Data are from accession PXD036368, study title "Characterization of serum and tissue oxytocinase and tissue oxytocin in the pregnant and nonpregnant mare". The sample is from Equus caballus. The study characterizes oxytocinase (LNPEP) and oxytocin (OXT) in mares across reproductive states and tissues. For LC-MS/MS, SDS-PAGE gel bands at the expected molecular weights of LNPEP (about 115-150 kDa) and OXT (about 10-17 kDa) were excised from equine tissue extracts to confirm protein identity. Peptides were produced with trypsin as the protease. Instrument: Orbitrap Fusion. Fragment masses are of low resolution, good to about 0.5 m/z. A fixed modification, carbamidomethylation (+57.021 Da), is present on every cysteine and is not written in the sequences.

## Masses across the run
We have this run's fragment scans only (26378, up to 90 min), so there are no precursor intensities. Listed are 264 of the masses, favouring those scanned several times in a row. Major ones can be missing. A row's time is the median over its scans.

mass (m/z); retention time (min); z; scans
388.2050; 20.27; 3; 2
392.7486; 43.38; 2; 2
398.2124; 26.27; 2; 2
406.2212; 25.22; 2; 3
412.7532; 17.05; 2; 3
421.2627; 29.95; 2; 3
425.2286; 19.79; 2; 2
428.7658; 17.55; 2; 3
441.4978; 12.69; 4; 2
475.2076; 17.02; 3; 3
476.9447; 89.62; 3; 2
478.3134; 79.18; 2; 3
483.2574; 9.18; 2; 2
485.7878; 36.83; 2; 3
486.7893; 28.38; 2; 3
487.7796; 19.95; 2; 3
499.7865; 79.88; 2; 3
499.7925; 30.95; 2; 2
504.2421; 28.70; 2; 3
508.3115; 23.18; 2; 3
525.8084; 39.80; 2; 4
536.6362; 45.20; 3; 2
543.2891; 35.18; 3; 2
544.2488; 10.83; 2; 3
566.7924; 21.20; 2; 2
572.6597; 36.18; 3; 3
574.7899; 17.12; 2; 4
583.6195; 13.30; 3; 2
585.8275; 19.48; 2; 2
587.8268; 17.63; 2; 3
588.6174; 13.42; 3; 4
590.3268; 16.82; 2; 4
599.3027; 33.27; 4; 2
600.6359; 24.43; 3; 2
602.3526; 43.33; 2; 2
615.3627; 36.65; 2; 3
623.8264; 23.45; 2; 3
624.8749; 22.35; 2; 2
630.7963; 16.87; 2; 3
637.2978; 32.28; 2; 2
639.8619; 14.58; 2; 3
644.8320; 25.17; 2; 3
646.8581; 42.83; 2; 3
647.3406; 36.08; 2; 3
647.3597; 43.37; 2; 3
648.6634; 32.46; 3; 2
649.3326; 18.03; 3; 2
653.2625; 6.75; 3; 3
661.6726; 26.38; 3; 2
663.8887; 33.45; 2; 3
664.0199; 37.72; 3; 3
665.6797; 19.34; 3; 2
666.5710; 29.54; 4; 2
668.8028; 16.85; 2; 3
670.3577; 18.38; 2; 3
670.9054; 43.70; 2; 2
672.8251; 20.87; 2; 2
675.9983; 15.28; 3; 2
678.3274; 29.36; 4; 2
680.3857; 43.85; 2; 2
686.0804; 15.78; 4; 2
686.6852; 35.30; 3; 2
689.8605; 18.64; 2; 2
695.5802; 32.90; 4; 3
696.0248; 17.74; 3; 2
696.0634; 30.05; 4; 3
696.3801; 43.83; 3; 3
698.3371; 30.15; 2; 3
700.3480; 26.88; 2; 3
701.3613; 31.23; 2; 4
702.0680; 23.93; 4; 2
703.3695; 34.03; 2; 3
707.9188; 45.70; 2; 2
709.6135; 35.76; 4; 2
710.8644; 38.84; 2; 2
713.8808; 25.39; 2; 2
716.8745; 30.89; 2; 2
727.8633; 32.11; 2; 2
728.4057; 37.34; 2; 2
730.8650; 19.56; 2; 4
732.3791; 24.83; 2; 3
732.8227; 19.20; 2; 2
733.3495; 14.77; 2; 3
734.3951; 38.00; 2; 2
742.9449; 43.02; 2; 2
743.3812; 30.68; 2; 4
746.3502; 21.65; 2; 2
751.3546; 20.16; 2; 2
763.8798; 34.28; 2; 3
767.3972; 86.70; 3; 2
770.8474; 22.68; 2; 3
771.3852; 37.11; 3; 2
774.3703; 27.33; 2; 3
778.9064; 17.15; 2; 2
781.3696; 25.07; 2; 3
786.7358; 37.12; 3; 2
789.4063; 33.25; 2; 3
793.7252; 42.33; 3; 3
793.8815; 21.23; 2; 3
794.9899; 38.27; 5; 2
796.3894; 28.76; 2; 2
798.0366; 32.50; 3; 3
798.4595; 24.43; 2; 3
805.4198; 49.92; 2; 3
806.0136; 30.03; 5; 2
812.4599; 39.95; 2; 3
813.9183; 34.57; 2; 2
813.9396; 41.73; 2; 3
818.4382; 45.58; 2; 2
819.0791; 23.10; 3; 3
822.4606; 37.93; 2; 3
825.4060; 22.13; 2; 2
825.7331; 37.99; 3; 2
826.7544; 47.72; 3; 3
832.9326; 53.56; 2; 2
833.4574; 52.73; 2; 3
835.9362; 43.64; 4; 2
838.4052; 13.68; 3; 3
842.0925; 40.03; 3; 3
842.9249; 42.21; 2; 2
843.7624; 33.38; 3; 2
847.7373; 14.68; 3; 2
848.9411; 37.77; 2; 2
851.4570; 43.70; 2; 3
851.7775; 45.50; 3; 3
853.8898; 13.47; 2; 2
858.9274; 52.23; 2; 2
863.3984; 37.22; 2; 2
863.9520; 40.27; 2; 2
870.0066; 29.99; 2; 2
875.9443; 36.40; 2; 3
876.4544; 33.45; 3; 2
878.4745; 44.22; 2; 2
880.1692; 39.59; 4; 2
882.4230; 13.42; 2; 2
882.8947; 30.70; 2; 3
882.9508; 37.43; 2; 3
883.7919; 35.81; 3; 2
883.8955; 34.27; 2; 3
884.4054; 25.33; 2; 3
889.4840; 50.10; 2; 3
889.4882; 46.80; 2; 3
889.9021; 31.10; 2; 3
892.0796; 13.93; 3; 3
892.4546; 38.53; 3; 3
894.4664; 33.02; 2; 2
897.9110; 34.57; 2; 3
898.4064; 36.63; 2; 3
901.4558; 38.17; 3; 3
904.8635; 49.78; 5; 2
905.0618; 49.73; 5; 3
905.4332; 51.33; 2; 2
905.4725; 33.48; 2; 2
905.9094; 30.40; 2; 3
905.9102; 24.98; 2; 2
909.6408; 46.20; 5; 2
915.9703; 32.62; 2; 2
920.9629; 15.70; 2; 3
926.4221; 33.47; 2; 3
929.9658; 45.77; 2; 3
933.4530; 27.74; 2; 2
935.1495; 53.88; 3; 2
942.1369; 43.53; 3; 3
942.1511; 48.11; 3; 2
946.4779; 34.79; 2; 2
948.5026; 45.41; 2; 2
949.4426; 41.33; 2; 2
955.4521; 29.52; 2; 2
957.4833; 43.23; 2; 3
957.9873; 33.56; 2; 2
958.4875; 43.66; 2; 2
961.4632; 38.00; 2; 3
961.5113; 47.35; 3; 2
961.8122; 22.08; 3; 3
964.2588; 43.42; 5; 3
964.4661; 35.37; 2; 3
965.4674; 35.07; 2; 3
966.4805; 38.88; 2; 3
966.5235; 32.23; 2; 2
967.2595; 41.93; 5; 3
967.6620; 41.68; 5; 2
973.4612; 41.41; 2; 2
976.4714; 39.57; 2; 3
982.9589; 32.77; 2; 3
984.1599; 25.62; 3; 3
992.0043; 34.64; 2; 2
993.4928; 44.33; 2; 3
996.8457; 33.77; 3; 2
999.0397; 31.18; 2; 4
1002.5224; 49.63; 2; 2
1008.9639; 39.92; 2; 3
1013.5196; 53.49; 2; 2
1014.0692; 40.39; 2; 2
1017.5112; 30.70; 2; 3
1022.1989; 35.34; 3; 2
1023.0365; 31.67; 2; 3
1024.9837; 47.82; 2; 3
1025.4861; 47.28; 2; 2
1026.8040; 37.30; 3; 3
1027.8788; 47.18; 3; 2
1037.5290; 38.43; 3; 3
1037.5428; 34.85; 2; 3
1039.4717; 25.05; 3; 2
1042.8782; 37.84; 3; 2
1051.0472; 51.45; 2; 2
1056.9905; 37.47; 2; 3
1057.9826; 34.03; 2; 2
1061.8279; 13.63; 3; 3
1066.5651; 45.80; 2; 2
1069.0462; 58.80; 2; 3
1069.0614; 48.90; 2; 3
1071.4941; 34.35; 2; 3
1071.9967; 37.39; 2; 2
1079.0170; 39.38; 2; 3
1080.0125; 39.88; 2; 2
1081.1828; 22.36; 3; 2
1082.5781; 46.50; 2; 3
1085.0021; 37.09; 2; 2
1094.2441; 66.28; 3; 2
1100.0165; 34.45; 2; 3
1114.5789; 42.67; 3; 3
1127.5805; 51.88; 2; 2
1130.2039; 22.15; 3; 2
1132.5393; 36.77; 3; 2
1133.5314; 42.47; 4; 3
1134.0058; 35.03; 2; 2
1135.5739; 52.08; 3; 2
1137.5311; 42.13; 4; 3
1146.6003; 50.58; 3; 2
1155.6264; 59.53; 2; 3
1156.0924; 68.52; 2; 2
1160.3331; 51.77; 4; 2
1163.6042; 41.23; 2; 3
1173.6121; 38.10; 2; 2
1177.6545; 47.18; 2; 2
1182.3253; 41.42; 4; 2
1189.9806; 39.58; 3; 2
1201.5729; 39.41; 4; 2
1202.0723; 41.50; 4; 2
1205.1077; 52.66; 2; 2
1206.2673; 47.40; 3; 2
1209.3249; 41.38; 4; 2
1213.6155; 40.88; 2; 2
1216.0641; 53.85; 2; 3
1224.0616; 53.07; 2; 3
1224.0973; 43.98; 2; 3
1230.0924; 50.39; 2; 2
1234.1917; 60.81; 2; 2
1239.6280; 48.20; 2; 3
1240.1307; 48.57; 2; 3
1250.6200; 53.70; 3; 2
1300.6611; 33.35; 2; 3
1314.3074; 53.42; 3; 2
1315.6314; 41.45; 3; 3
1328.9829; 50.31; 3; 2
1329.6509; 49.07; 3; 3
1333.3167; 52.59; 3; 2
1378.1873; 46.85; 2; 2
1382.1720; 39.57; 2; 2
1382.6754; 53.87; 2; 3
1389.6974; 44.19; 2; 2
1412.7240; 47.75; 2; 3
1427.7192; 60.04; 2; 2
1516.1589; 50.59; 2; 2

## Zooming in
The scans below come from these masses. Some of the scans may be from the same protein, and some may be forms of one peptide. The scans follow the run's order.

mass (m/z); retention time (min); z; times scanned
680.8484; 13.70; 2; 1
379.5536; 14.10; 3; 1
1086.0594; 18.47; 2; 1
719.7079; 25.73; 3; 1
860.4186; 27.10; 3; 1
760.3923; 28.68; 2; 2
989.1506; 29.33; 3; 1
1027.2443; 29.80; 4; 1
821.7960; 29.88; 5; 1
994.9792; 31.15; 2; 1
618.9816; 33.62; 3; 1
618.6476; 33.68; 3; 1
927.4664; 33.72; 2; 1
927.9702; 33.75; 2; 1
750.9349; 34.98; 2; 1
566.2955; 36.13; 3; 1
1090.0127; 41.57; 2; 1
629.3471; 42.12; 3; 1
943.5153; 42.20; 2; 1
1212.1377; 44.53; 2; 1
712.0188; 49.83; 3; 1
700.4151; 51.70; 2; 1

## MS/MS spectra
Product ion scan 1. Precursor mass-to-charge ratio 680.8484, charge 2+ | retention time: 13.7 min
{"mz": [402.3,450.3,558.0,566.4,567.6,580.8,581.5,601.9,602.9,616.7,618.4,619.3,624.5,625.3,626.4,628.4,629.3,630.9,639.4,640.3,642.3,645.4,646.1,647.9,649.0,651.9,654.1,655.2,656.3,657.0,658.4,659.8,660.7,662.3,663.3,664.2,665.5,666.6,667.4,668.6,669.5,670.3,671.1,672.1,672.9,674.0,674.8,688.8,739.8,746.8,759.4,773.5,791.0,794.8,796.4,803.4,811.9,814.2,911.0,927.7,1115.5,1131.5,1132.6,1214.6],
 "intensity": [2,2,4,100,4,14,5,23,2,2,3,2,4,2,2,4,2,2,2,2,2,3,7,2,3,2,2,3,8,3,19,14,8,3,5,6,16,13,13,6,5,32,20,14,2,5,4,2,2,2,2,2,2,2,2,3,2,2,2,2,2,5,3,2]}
Annotated peaks: {"558.0": "b6", "566.4": "y11^2", "601.9": "y12^2 or y6", "654.1": "b7-H2O", "803.4": "y8", "1115.5": "b12", "1131.5": "y11", "1132.6": "y11 M+1"}
Candidates, best first:
#1 SAAPCANSTVGVVK: confident

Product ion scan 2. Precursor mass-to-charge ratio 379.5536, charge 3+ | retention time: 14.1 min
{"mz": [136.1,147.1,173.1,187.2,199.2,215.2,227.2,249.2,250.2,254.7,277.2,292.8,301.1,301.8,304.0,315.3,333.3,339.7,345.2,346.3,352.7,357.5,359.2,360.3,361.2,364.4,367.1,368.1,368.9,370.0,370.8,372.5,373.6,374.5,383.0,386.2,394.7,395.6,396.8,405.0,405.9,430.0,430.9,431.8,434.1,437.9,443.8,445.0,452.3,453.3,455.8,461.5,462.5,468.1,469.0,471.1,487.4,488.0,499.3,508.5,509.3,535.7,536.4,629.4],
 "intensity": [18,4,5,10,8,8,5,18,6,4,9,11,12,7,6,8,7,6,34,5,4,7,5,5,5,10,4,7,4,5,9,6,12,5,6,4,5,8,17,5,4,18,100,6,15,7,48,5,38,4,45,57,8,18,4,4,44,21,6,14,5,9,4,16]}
Annotated peaks: {"136.1": "imm. Y", "147.1": "y1", "249.2": "a2", "277.2": "b2", "345.2": "y3", "373.6": "precursor-H2O^3", "396.8": "b6^2", "430.9": "y7^2", "487.4": "y8^2", "629.4": "b5"}
Candidates, best first:
#1 YLRPVYPTK: confident

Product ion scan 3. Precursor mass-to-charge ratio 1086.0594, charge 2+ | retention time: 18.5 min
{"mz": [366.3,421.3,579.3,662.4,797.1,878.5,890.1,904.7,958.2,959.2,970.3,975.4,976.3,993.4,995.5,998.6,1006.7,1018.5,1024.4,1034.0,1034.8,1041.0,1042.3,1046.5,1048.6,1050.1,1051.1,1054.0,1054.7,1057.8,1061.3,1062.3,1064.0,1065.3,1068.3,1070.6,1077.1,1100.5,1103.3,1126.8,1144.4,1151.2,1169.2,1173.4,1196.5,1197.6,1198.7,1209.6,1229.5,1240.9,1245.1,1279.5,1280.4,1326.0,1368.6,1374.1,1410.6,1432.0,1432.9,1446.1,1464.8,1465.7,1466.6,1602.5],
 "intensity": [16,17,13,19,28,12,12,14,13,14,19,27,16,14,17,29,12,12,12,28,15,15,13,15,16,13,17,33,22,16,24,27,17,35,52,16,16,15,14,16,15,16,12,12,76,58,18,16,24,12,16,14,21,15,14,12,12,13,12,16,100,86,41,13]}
Annotated peaks: {"579.3": "b5", "662.4": "y6", "797.1": "y16^2", "878.5": "y17^2", "975.4": "b9", "976.3": "b9 M+1", "1077.1": "precursor-H2O^2", "1196.5": "y12", "1197.6": "y12 M+1", "1410.6": "b14", "1464.8": "y15", "1465.7": "y15 M+1"}
Candidates, best first:
#1 TGQEYKPGNPPAAVVQNVSSK: probable

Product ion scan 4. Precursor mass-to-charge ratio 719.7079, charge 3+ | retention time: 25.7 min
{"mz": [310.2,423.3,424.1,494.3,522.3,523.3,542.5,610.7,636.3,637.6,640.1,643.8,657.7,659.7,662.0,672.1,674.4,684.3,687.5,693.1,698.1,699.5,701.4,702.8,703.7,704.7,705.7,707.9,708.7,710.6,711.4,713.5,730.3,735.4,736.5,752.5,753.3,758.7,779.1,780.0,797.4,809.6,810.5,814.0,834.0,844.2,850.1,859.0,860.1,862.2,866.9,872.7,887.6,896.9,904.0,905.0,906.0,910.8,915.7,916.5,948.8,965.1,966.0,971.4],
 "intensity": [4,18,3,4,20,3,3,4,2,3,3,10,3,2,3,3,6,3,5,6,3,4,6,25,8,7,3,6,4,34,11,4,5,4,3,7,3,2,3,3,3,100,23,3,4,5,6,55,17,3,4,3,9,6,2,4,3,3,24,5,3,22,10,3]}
Annotated peaks: {"423.3": "b4-H2O", "424.1": "b4-H2O M+1", "522.3": "b5-H2O", "523.3": "b5-H2O M+1", "643.8": "y17^3", "702.8": "y12^2", "809.6": "y14^2", "859.0": "y15^2", "915.7": "y16^2", "965.1": "y17^2"}
Candidates, best first:
#1 EVVLVNVPEAQEEM[Oxidation]KEVAK: probable

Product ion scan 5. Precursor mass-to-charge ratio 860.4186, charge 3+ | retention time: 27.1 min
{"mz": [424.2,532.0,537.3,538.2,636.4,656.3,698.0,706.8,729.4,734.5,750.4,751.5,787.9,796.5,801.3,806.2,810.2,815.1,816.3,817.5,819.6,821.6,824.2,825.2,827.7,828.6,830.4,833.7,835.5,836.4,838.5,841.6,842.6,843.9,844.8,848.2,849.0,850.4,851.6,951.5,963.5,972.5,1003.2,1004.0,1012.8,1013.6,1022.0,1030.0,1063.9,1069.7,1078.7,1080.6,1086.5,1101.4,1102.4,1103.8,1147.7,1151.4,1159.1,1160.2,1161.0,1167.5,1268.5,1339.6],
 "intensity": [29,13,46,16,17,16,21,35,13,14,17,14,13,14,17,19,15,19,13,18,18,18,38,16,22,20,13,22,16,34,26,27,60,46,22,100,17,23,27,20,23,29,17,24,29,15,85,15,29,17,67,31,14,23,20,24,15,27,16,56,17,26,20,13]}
Annotated peaks: {"424.2": "y3", "537.3": "y4", "538.2": "y4 M+1", "636.4": "y5", "656.3": "b12^2", "698.0": "b13-H2O^2", "706.8": "b13^2", "750.4": "b14^2 or y13^2", "815.1": "b15^2", "836.4": "y7", "951.5": "y8", "972.5": "b18^2", "1022.0": "b19^2", "1069.7": "b20-H2O^2", "1078.7": "b20^2", "1080.6": "y9 or b10", "1147.7": "y21^2", "1160.2": "b21^2", "1167.5": "y10", "1268.5": "y11"}
Candidates, best first:
#1 ERPAPSLNNTCATSEDSLVLYNK: confident

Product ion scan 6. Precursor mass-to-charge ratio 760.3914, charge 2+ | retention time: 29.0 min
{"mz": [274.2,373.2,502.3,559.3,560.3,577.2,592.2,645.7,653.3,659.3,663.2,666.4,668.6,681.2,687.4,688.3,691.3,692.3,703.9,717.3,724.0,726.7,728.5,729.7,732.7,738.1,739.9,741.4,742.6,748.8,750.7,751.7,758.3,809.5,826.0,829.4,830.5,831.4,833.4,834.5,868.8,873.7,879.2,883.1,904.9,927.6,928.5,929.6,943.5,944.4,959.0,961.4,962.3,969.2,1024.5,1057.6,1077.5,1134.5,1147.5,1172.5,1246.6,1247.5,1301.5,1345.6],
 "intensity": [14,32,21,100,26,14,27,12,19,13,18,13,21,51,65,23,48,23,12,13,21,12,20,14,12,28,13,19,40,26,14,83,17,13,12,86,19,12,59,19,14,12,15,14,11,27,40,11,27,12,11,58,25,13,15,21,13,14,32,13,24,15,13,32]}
Annotated peaks: {"274.2": "y2", "373.2": "y3", "502.3": "y4", "559.3": "y5", "560.3": "y5 M+1", "592.2": "b5", "668.6": "y12^2", "687.4": "y6", "688.3": "y6 M+1", "691.3": "b6", "692.3": "b6 M+1", "741.4": "y7-NH3", "751.7": "precursor-H2O^2", "758.3": "y7", "829.4": "y8", "830.5": "y8 M+1", "833.4": "b8", "834.5": "b8 M+1", "928.5": "y9", "929.6": "y9 M+1", "943.5": "b9-H2O", "961.4": "b9", "962.3": "b9 M+1", "1057.6": "y10", "1147.5": "b11", "1172.5": "y11", "1246.6": "b12", "1247.5": "b12 M+1", "1345.6": "b13"}
Candidates, best first:
#1 ALYDEVAAQGEVVR: confident

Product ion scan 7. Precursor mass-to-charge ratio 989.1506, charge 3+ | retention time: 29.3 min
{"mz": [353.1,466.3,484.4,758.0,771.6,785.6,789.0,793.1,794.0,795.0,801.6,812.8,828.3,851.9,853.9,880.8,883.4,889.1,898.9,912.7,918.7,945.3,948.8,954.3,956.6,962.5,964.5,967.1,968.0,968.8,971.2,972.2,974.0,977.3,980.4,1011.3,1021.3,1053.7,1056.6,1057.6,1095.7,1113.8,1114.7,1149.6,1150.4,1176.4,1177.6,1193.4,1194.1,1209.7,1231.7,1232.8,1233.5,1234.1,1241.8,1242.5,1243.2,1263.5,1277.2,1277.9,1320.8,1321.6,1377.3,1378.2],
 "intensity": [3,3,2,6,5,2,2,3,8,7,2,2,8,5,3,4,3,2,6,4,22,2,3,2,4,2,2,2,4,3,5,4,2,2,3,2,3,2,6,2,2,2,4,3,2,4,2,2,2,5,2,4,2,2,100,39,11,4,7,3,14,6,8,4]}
Annotated peaks: {"466.3": "b5-H2O", "484.4": "b5", "828.3": "y22^3", "898.9": "y15^2", "918.7": "y25^3", "1056.6": "y18^2", "1149.6": "y20^2", "1241.8": "y22^2", "1277.2": "y23^2", "1320.8": "y24^2", "1377.3": "y25^2"}
Candidates, best first:
#1 VIISAPSADAPM[Oxidation]FVM[Oxidation]GVNHEKYDNSLK: probable

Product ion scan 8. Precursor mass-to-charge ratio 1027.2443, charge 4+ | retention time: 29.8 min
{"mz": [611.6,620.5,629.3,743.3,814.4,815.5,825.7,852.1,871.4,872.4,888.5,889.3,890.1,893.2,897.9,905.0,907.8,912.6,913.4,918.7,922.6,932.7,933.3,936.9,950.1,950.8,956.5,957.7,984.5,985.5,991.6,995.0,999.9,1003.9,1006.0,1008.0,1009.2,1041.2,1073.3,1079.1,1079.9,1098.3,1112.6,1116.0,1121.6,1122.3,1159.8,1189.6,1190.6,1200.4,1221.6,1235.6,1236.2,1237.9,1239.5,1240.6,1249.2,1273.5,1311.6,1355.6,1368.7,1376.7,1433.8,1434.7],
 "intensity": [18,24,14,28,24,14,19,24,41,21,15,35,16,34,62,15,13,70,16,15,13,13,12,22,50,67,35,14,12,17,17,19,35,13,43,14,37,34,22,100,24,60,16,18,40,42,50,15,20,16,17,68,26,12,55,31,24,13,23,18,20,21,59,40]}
Annotated peaks: {"620.5": "y12^2", "629.3": "y5", "743.3": "y6", "814.4": "y7", "815.5": "y7 M+1", "871.4": "y8", "872.4": "y8 M+1", "893.2": "b8", "918.7": "b26^3", "984.5": "y9", "991.6": "b19-H2O^2", "1041.2": "b30^3 or y10", "1079.1": "b31^3", "1121.6": "b10 or b33^3", "1159.8": "b34^3", "1239.5": "y12", "1240.6": "y12 M+1", "1273.5": "b37^3", "1433.8": "b27^2"}
Candidates, best first:
#1 IVACASYKP[Oxidation]DKEESSSGSSHAVMDISLPTGIGANPEDLR at M+1: possible
#2 IVACASYKPDKEESSSGSSHAVM[Oxidation]DISLPTGIGANPEDLR at M+1: possible
The peaks do not settle the modification site.

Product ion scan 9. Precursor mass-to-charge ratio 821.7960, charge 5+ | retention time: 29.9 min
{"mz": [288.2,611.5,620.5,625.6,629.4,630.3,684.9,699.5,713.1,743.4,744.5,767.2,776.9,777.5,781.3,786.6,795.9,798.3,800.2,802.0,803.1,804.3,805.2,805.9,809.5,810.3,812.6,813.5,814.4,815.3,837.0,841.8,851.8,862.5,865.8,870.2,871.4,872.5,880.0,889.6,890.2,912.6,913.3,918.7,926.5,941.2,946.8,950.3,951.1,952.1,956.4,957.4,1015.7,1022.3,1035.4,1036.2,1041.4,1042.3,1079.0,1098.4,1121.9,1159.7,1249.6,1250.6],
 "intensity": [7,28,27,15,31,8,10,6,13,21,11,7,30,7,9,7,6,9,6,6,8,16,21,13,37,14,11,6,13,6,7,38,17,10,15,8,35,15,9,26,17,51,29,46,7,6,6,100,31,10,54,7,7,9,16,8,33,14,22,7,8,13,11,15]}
Annotated peaks: {"288.2": "y2", "620.5": "y12^2", "629.4": "y5", "630.3": "y5 M+1", "743.4": "y6", "744.5": "y6 M+1", "776.9": "y15^2", "814.4": "y7", "815.3": "y7 M+1", "851.8": "b24^3", "871.4": "y8", "872.5": "y8 M+1", "889.6": "b25^3", "918.7": "b26^3", "956.4": "b27^3", "1022.3": "b29^3", "1041.4": "y10", "1042.3": "y10 M+1", "1079.0": "b31^3", "1159.7": "b34^3"}
Candidates, best first:
#1 IVACASYKPDKEESSSGSSHAVM[Oxidation]DISLPTGIGANPEDLR: probable

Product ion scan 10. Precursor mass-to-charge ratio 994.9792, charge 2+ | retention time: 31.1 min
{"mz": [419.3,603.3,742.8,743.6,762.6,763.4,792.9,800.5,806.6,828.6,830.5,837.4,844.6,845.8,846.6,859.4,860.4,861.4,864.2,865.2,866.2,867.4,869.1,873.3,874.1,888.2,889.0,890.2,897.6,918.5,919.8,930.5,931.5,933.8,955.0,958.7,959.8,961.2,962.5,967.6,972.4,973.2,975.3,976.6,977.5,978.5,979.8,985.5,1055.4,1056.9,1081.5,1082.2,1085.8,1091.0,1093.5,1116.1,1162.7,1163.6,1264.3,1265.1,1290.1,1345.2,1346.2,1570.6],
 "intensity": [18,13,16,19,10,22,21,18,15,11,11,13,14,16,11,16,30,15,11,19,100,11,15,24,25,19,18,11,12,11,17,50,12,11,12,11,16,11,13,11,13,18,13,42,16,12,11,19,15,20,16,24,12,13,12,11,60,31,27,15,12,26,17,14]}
Annotated peaks: {"419.3": "y3", "603.3": "y5", "743.6": "b6", "830.5": "a7"}
Candidates, best first:
#1 LLQNCNDDSLNVALPM[Oxidation]R: probable

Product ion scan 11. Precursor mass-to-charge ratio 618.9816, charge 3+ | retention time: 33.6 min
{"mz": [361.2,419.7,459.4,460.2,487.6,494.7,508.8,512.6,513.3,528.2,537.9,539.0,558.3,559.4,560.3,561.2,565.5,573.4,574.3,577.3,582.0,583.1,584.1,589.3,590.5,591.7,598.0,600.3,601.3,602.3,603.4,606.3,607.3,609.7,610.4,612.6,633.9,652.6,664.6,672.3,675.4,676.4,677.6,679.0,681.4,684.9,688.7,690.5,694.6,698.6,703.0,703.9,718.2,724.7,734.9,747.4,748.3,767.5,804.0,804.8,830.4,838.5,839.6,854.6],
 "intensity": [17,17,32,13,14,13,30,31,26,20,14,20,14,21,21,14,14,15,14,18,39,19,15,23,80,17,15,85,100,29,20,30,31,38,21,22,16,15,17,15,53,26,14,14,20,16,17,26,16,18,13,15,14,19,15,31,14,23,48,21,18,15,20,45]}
Annotated peaks: {"361.2": "y3", "419.7": "y7^2", "508.8": "b8^2", "512.6": "y8^2", "577.3": "y9^2", "590.5": "b9^2", "633.9": "b10^2", "675.4": "y6", "676.4": "y6 M+1", "747.4": "b12^2", "804.0": "b13^2", "830.4": "b7", "838.5": "y7", "854.6": "b14^2"}
Candidates, best first:
#1 KEENLSEWYSQVITK at M+1: confident

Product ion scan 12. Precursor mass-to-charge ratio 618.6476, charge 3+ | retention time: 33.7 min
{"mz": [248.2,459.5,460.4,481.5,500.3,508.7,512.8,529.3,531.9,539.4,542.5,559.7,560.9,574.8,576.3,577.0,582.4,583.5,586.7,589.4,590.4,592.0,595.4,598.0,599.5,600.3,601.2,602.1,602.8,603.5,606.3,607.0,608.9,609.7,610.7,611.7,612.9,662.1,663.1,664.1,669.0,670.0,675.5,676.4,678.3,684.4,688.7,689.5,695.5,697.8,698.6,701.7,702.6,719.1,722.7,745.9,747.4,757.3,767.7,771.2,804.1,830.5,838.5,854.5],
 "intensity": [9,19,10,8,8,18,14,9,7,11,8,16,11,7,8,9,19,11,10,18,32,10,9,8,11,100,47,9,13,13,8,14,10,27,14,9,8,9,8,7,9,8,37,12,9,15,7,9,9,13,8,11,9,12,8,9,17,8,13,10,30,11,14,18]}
Annotated peaks: {"248.2": "y2", "508.7": "b8^2", "512.8": "y8^2", "590.4": "b9^2", "675.5": "y6", "676.4": "y6 M+1", "697.8": "b11^2", "747.4": "b12^2", "804.1": "b13^2", "830.5": "b7", "838.5": "y7", "854.5": "b14^2 or y14-H2O^2"}
Candidates, best first:
#1 KEENLSEWYSQVITK: confident

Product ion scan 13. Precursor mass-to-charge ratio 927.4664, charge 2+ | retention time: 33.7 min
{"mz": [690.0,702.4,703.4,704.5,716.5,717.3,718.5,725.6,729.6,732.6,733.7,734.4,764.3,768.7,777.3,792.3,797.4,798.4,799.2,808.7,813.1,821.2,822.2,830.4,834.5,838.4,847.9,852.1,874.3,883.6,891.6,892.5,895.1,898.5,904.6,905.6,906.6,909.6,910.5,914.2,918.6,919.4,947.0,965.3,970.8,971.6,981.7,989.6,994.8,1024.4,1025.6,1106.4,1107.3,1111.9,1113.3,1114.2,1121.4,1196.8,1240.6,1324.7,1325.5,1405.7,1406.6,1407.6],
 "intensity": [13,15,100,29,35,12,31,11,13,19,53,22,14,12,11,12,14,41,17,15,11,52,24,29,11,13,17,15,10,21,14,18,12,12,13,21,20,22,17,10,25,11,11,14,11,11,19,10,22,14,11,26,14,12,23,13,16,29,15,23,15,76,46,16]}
Annotated peaks: {"830.4": "b7", "838.4": "y7", "918.6": "precursor-H2O^2", "1024.4": "y8", "1240.6": "y10"}
Candidates, best first:
#1 KEENLSEWYSQVITK: probable

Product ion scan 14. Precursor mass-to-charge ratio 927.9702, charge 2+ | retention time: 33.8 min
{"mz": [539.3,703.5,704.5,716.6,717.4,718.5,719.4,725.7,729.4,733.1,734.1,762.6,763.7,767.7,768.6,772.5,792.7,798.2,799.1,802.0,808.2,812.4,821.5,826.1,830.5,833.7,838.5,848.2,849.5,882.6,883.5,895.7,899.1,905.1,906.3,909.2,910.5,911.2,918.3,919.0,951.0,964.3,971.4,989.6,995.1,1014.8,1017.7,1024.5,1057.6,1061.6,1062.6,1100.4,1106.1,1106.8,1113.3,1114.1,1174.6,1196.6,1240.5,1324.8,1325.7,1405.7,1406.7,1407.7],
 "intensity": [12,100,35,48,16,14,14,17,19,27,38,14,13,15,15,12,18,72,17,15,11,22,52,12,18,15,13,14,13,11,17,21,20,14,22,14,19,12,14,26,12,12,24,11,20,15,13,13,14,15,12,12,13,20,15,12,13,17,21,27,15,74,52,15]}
Annotated peaks: {"812.4": "b7-H2O", "830.5": "b7", "838.5": "y7", "1024.5": "y8", "1240.5": "y10"}
Candidates, best first:
#1 KEENLSEWYSQVITK at M+1: unlikely

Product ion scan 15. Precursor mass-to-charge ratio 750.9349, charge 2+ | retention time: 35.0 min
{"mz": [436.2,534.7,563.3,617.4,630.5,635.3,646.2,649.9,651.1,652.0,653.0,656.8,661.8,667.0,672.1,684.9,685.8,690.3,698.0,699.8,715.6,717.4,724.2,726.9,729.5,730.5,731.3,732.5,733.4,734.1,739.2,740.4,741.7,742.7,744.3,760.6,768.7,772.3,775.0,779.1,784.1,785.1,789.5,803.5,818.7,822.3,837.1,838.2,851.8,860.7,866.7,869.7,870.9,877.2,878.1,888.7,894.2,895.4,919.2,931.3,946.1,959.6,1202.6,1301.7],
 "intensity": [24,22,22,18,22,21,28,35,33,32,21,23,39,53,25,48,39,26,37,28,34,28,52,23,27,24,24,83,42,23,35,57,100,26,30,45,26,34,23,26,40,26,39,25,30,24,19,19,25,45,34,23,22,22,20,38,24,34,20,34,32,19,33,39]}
Annotated peaks: {"715.6": "y13^2", "741.7": "precursor-H2O^2", "789.5": "y7", "888.7": "y8", "959.6": "y9", "1202.6": "y11", "1301.7": "y12"}
Candidates, best first:
#1 AKVNEAVESLLSLK: probable

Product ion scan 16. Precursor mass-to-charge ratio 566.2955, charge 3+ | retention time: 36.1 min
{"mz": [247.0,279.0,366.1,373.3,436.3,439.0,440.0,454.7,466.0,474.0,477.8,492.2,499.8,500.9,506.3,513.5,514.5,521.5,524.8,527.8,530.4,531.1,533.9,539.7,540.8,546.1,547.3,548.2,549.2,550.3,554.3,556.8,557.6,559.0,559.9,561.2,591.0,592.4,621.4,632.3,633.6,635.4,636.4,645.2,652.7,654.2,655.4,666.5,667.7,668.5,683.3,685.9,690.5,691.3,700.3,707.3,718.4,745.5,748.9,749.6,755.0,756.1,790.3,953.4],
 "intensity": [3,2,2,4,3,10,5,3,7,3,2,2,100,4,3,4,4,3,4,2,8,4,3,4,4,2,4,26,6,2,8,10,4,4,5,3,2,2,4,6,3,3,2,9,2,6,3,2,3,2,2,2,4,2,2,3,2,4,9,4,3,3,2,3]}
Annotated peaks: {"499.8": "y13^3", "654.2": "y6", "655.4": "y6 M+1", "748.9": "y13^2"}
Candidates, best first:
#1 EAPCVLIFIPDGHTK: probable

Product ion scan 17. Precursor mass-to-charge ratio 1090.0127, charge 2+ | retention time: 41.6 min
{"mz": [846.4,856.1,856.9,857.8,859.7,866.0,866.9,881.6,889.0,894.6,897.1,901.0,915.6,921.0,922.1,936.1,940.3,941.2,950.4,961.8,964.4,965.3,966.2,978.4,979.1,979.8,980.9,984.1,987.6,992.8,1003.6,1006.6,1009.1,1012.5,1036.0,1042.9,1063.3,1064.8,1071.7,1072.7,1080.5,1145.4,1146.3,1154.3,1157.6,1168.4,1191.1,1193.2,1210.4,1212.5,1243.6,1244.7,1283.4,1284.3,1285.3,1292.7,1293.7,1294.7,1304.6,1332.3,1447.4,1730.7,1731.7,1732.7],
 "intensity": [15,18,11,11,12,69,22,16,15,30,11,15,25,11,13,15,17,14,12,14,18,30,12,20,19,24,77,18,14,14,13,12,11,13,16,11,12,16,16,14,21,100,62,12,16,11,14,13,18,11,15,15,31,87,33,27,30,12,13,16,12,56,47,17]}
Annotated peaks: {"846.4": "y7", "866.0": "y14^2", "915.6": "y15^2", "1168.4": "b10-NH3", "1243.6": "y10", "1730.7": "y14", "1731.7": "y14 M+1"}
Candidates, best first:
#1 AYNVPQDFYSFNSEEIVR at M+1: possible

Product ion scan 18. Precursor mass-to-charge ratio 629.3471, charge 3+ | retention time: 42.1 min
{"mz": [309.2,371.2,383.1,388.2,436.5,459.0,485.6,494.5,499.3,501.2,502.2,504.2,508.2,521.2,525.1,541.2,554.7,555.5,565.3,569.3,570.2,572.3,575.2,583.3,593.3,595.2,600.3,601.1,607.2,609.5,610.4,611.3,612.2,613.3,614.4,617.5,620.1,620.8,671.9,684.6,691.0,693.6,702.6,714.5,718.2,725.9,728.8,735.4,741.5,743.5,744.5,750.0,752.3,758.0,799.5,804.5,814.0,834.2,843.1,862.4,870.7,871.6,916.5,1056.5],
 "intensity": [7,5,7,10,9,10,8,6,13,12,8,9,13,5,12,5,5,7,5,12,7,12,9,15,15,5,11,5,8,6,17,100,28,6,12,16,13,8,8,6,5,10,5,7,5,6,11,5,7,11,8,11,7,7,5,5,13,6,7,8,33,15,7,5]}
Annotated peaks: {"371.2": "y3-NH3", "388.2": "y3", "436.5": "y7^2", "459.0": "b9^2", "499.3": "b10-H2O^2", "501.2": "y4", "508.2": "b10^2", "521.2": "y9^2", "572.3": "b11^2 or y10^2", "611.3": "b6-H2O", "612.2": "b6-H2O M+1", "614.4": "y5", "693.6": "b13^2", "743.5": "y6", "750.0": "b14^2", "814.0": "b15^2", "870.7": "b16^2", "916.5": "b9"}
Candidates, best first:
#1 ASKDQVDTAVQELLQLK: confident

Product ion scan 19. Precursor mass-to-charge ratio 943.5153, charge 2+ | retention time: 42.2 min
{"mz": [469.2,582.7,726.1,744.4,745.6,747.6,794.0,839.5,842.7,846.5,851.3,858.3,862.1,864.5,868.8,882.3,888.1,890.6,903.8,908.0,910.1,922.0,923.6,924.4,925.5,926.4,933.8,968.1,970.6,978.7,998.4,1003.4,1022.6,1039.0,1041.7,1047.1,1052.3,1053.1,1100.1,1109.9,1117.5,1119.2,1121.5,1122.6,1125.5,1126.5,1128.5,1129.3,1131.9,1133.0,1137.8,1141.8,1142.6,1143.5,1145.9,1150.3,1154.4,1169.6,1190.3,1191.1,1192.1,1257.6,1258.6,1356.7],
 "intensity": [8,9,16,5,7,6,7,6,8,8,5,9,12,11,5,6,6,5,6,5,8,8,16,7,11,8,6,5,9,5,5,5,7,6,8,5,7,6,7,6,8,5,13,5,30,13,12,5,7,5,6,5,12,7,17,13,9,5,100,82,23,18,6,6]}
Annotated peaks: {"744.4": "b7", "864.5": "y15^2", "908.0": "y16^2", "970.6": "y8", "998.4": "b10-NH3", "1041.7": "y9", "1125.5": "b11-H2O", "1142.6": "y10", "1257.6": "y11", "1258.6": "y11 M+1", "1356.7": "y12"}
Candidates, best first:
#1 ASKDQVDTAVQELLQLK: confident

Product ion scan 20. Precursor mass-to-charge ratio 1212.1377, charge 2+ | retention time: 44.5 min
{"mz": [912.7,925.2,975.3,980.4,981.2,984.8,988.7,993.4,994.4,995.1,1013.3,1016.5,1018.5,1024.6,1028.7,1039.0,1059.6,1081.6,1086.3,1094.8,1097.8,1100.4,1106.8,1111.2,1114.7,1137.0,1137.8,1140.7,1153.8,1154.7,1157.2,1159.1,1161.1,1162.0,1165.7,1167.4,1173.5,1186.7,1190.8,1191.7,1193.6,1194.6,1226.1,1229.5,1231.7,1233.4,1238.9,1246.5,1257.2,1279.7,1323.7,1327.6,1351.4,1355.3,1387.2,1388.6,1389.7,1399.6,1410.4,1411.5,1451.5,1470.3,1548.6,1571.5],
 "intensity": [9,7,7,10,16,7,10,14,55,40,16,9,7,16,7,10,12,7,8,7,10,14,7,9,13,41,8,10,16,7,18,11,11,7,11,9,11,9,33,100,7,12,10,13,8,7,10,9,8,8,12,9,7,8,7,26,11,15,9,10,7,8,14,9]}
Annotated peaks: {"1081.6": "b11", "1100.4": "y10", "1194.6": "b12", "1229.5": "y11", "1323.7": "b13", "1399.6": "y13"}
Candidates, best first:
#1 IGPLQSTLDVGLESPPLSVSEER: probable

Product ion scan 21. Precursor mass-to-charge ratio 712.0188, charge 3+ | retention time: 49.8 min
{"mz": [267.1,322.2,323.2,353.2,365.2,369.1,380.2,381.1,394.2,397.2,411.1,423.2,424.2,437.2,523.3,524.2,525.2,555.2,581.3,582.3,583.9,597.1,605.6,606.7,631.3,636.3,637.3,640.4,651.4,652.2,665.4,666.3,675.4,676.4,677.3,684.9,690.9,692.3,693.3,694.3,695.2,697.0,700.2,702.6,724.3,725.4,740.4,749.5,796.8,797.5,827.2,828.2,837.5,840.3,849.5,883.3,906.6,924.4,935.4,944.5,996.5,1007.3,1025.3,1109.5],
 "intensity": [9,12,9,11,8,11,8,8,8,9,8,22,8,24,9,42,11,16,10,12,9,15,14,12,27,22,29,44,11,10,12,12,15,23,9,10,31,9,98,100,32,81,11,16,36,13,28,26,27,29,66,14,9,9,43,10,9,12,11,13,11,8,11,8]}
Annotated peaks: {"322.2": "y2", "437.2": "y3", "524.2": "y4", "525.2": "y4 M+1", "555.2": "b10^2", "631.3": "b6-H2O", "637.3": "y5", "640.4": "b12-H2O^2", "697.0": "b13-H2O^2", "724.3": "y6", "725.4": "y6 M+1", "749.5": "b14^2", "837.5": "y7", "849.5": "b16^2", "883.3": "b8", "924.4": "y8", "944.5": "y17^2", "996.5": "b9", "1025.3": "y9", "1109.5": "b10"}
Candidates, best first:
#1 M[Oxidation]VETTAYALLTSLSLSDM[Oxidation]R: confident

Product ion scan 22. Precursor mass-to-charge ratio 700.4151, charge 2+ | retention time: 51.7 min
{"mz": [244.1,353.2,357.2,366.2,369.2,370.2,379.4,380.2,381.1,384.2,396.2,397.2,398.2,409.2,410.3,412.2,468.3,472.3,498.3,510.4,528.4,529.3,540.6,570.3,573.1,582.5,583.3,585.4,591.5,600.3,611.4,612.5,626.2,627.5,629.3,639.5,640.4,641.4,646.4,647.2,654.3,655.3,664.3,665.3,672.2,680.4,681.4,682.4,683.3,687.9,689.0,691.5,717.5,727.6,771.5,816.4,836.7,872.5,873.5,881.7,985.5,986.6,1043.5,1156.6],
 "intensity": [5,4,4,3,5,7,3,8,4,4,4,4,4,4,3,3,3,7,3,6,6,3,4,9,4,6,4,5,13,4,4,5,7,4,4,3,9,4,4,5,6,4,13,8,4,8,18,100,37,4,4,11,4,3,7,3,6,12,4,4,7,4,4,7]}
Annotated peaks: {"244.1": "y2", "357.2": "y3", "472.3": "y4", "510.4": "b5-H2O", "528.4": "b5", "585.4": "y5", "591.5": "y10-H2O^2", "611.4": "b6-H2O", "629.3": "b6", "691.5": "precursor-H2O^2", "771.5": "y6", "872.5": "y7", "873.5": "y7 M+1", "985.5": "y8", "986.6": "y8 M+1", "1043.5": "b9"}
Candidates, best first:
#1 ISTLLTWLDLPK: confident

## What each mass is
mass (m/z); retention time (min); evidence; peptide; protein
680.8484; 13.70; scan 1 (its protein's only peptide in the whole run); SAAPCANSTVGVVK; C2CD5 (rests on one peptide)
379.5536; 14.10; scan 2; YLRPVYPTK; ENPP3
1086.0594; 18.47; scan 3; TGQEYKPGNPPAAVVQNVSSK; EPRS1
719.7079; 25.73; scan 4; EVVLVNVPEAQEEM[Oxidation]KEVAK; EPRS1
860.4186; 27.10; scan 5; ERPAPSLNNTCATSEDSLVLYNK; EPRS1
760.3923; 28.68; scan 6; ALYDEVAAQGEVVR; EPRS1
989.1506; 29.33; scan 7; VIISAPSADAPM[Oxidation]FVM[Oxidation]GVNHEKYDNSLK; GAPDH
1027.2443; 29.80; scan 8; IVACASYKP[Oxidation]DKEESSSGSSHAVMDISLPTGIGANPEDLR at M+1 (site uncertain); Complement C5 (A0A9L0RMF3)
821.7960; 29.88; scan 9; IVACASYKPDKEESSSGSSHAVM[Oxidation]DISLPTGIGANPEDLR; Complement C5 (A0A9L0RMF3)
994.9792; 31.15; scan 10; LLQNCNDDSLNVALPM[Oxidation]R; UBE3C
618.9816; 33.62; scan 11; KEENLSEWYSQVITK at M+1; EPRS1
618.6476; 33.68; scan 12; KEENLSEWYSQVITK; EPRS1
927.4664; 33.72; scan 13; KEENLSEWYSQVITK; EPRS1
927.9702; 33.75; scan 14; KEENLSEWYSQVITK at M+1 (only a guess); EPRS1, if the peptide is right
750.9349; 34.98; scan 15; AKVNEAVESLLSLK; EPRS1
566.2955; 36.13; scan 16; EAPCVLIFIPDGHTK; EPRS1
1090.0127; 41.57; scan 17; AYNVPQDFYSFNSEEIVR at M+1 (only a guess); ENPP3, if the peptide is right
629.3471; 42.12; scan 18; ASKDQVDTAVQELLQLK; EPRS1
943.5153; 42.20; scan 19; ASKDQVDTAVQELLQLK; EPRS1
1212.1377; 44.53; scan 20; IGPLQSTLDVGLESPPLSVSEER; UBE3C
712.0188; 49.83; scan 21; M[Oxidation]VETTAYALLTSLSLSDM[Oxidation]R; Complement C5 (A0A9L0RMF3)
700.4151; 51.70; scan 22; ISTLLTWLDLPK; ENPP3

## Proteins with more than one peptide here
- Scans 2 and 22: 2 peptides of Ectonucleotide pyrophosphatase/phosphodiesterase family member 3 (ENPP3, F7CLE3). These scans cover residues 196-204 and 299-310 of its 874 residues. Scan 17 may belong here too.
- Scans 3, 4, 5, 6, 11, 12, 13, 15, 16, 18 and 19: 8 peptides of Bifunctional glutamate/proline--tRNA ligase (EPRS1, A0A3Q2LSB2). These scans cover residues 521-539, 701-715, 741-763, 802-822, 832-845, 855-868, 930-946 and 1027-1041 of its 1519 residues. Scan 14 may belong here too.
- Scans 8, 9 and 21: 2 peptides of Complement C5 (C5, A0A9L0RMF3). These scans cover residues 1247-1265 and 1402-1440 of its 1679 residues.
- Scans 10 and 20: 2 peptides of Ubiquitin-protein ligase E3C (UBE3C, A0A9L0R0X9). These scans cover residues 154-170 and 660-682 of its 1084 residues.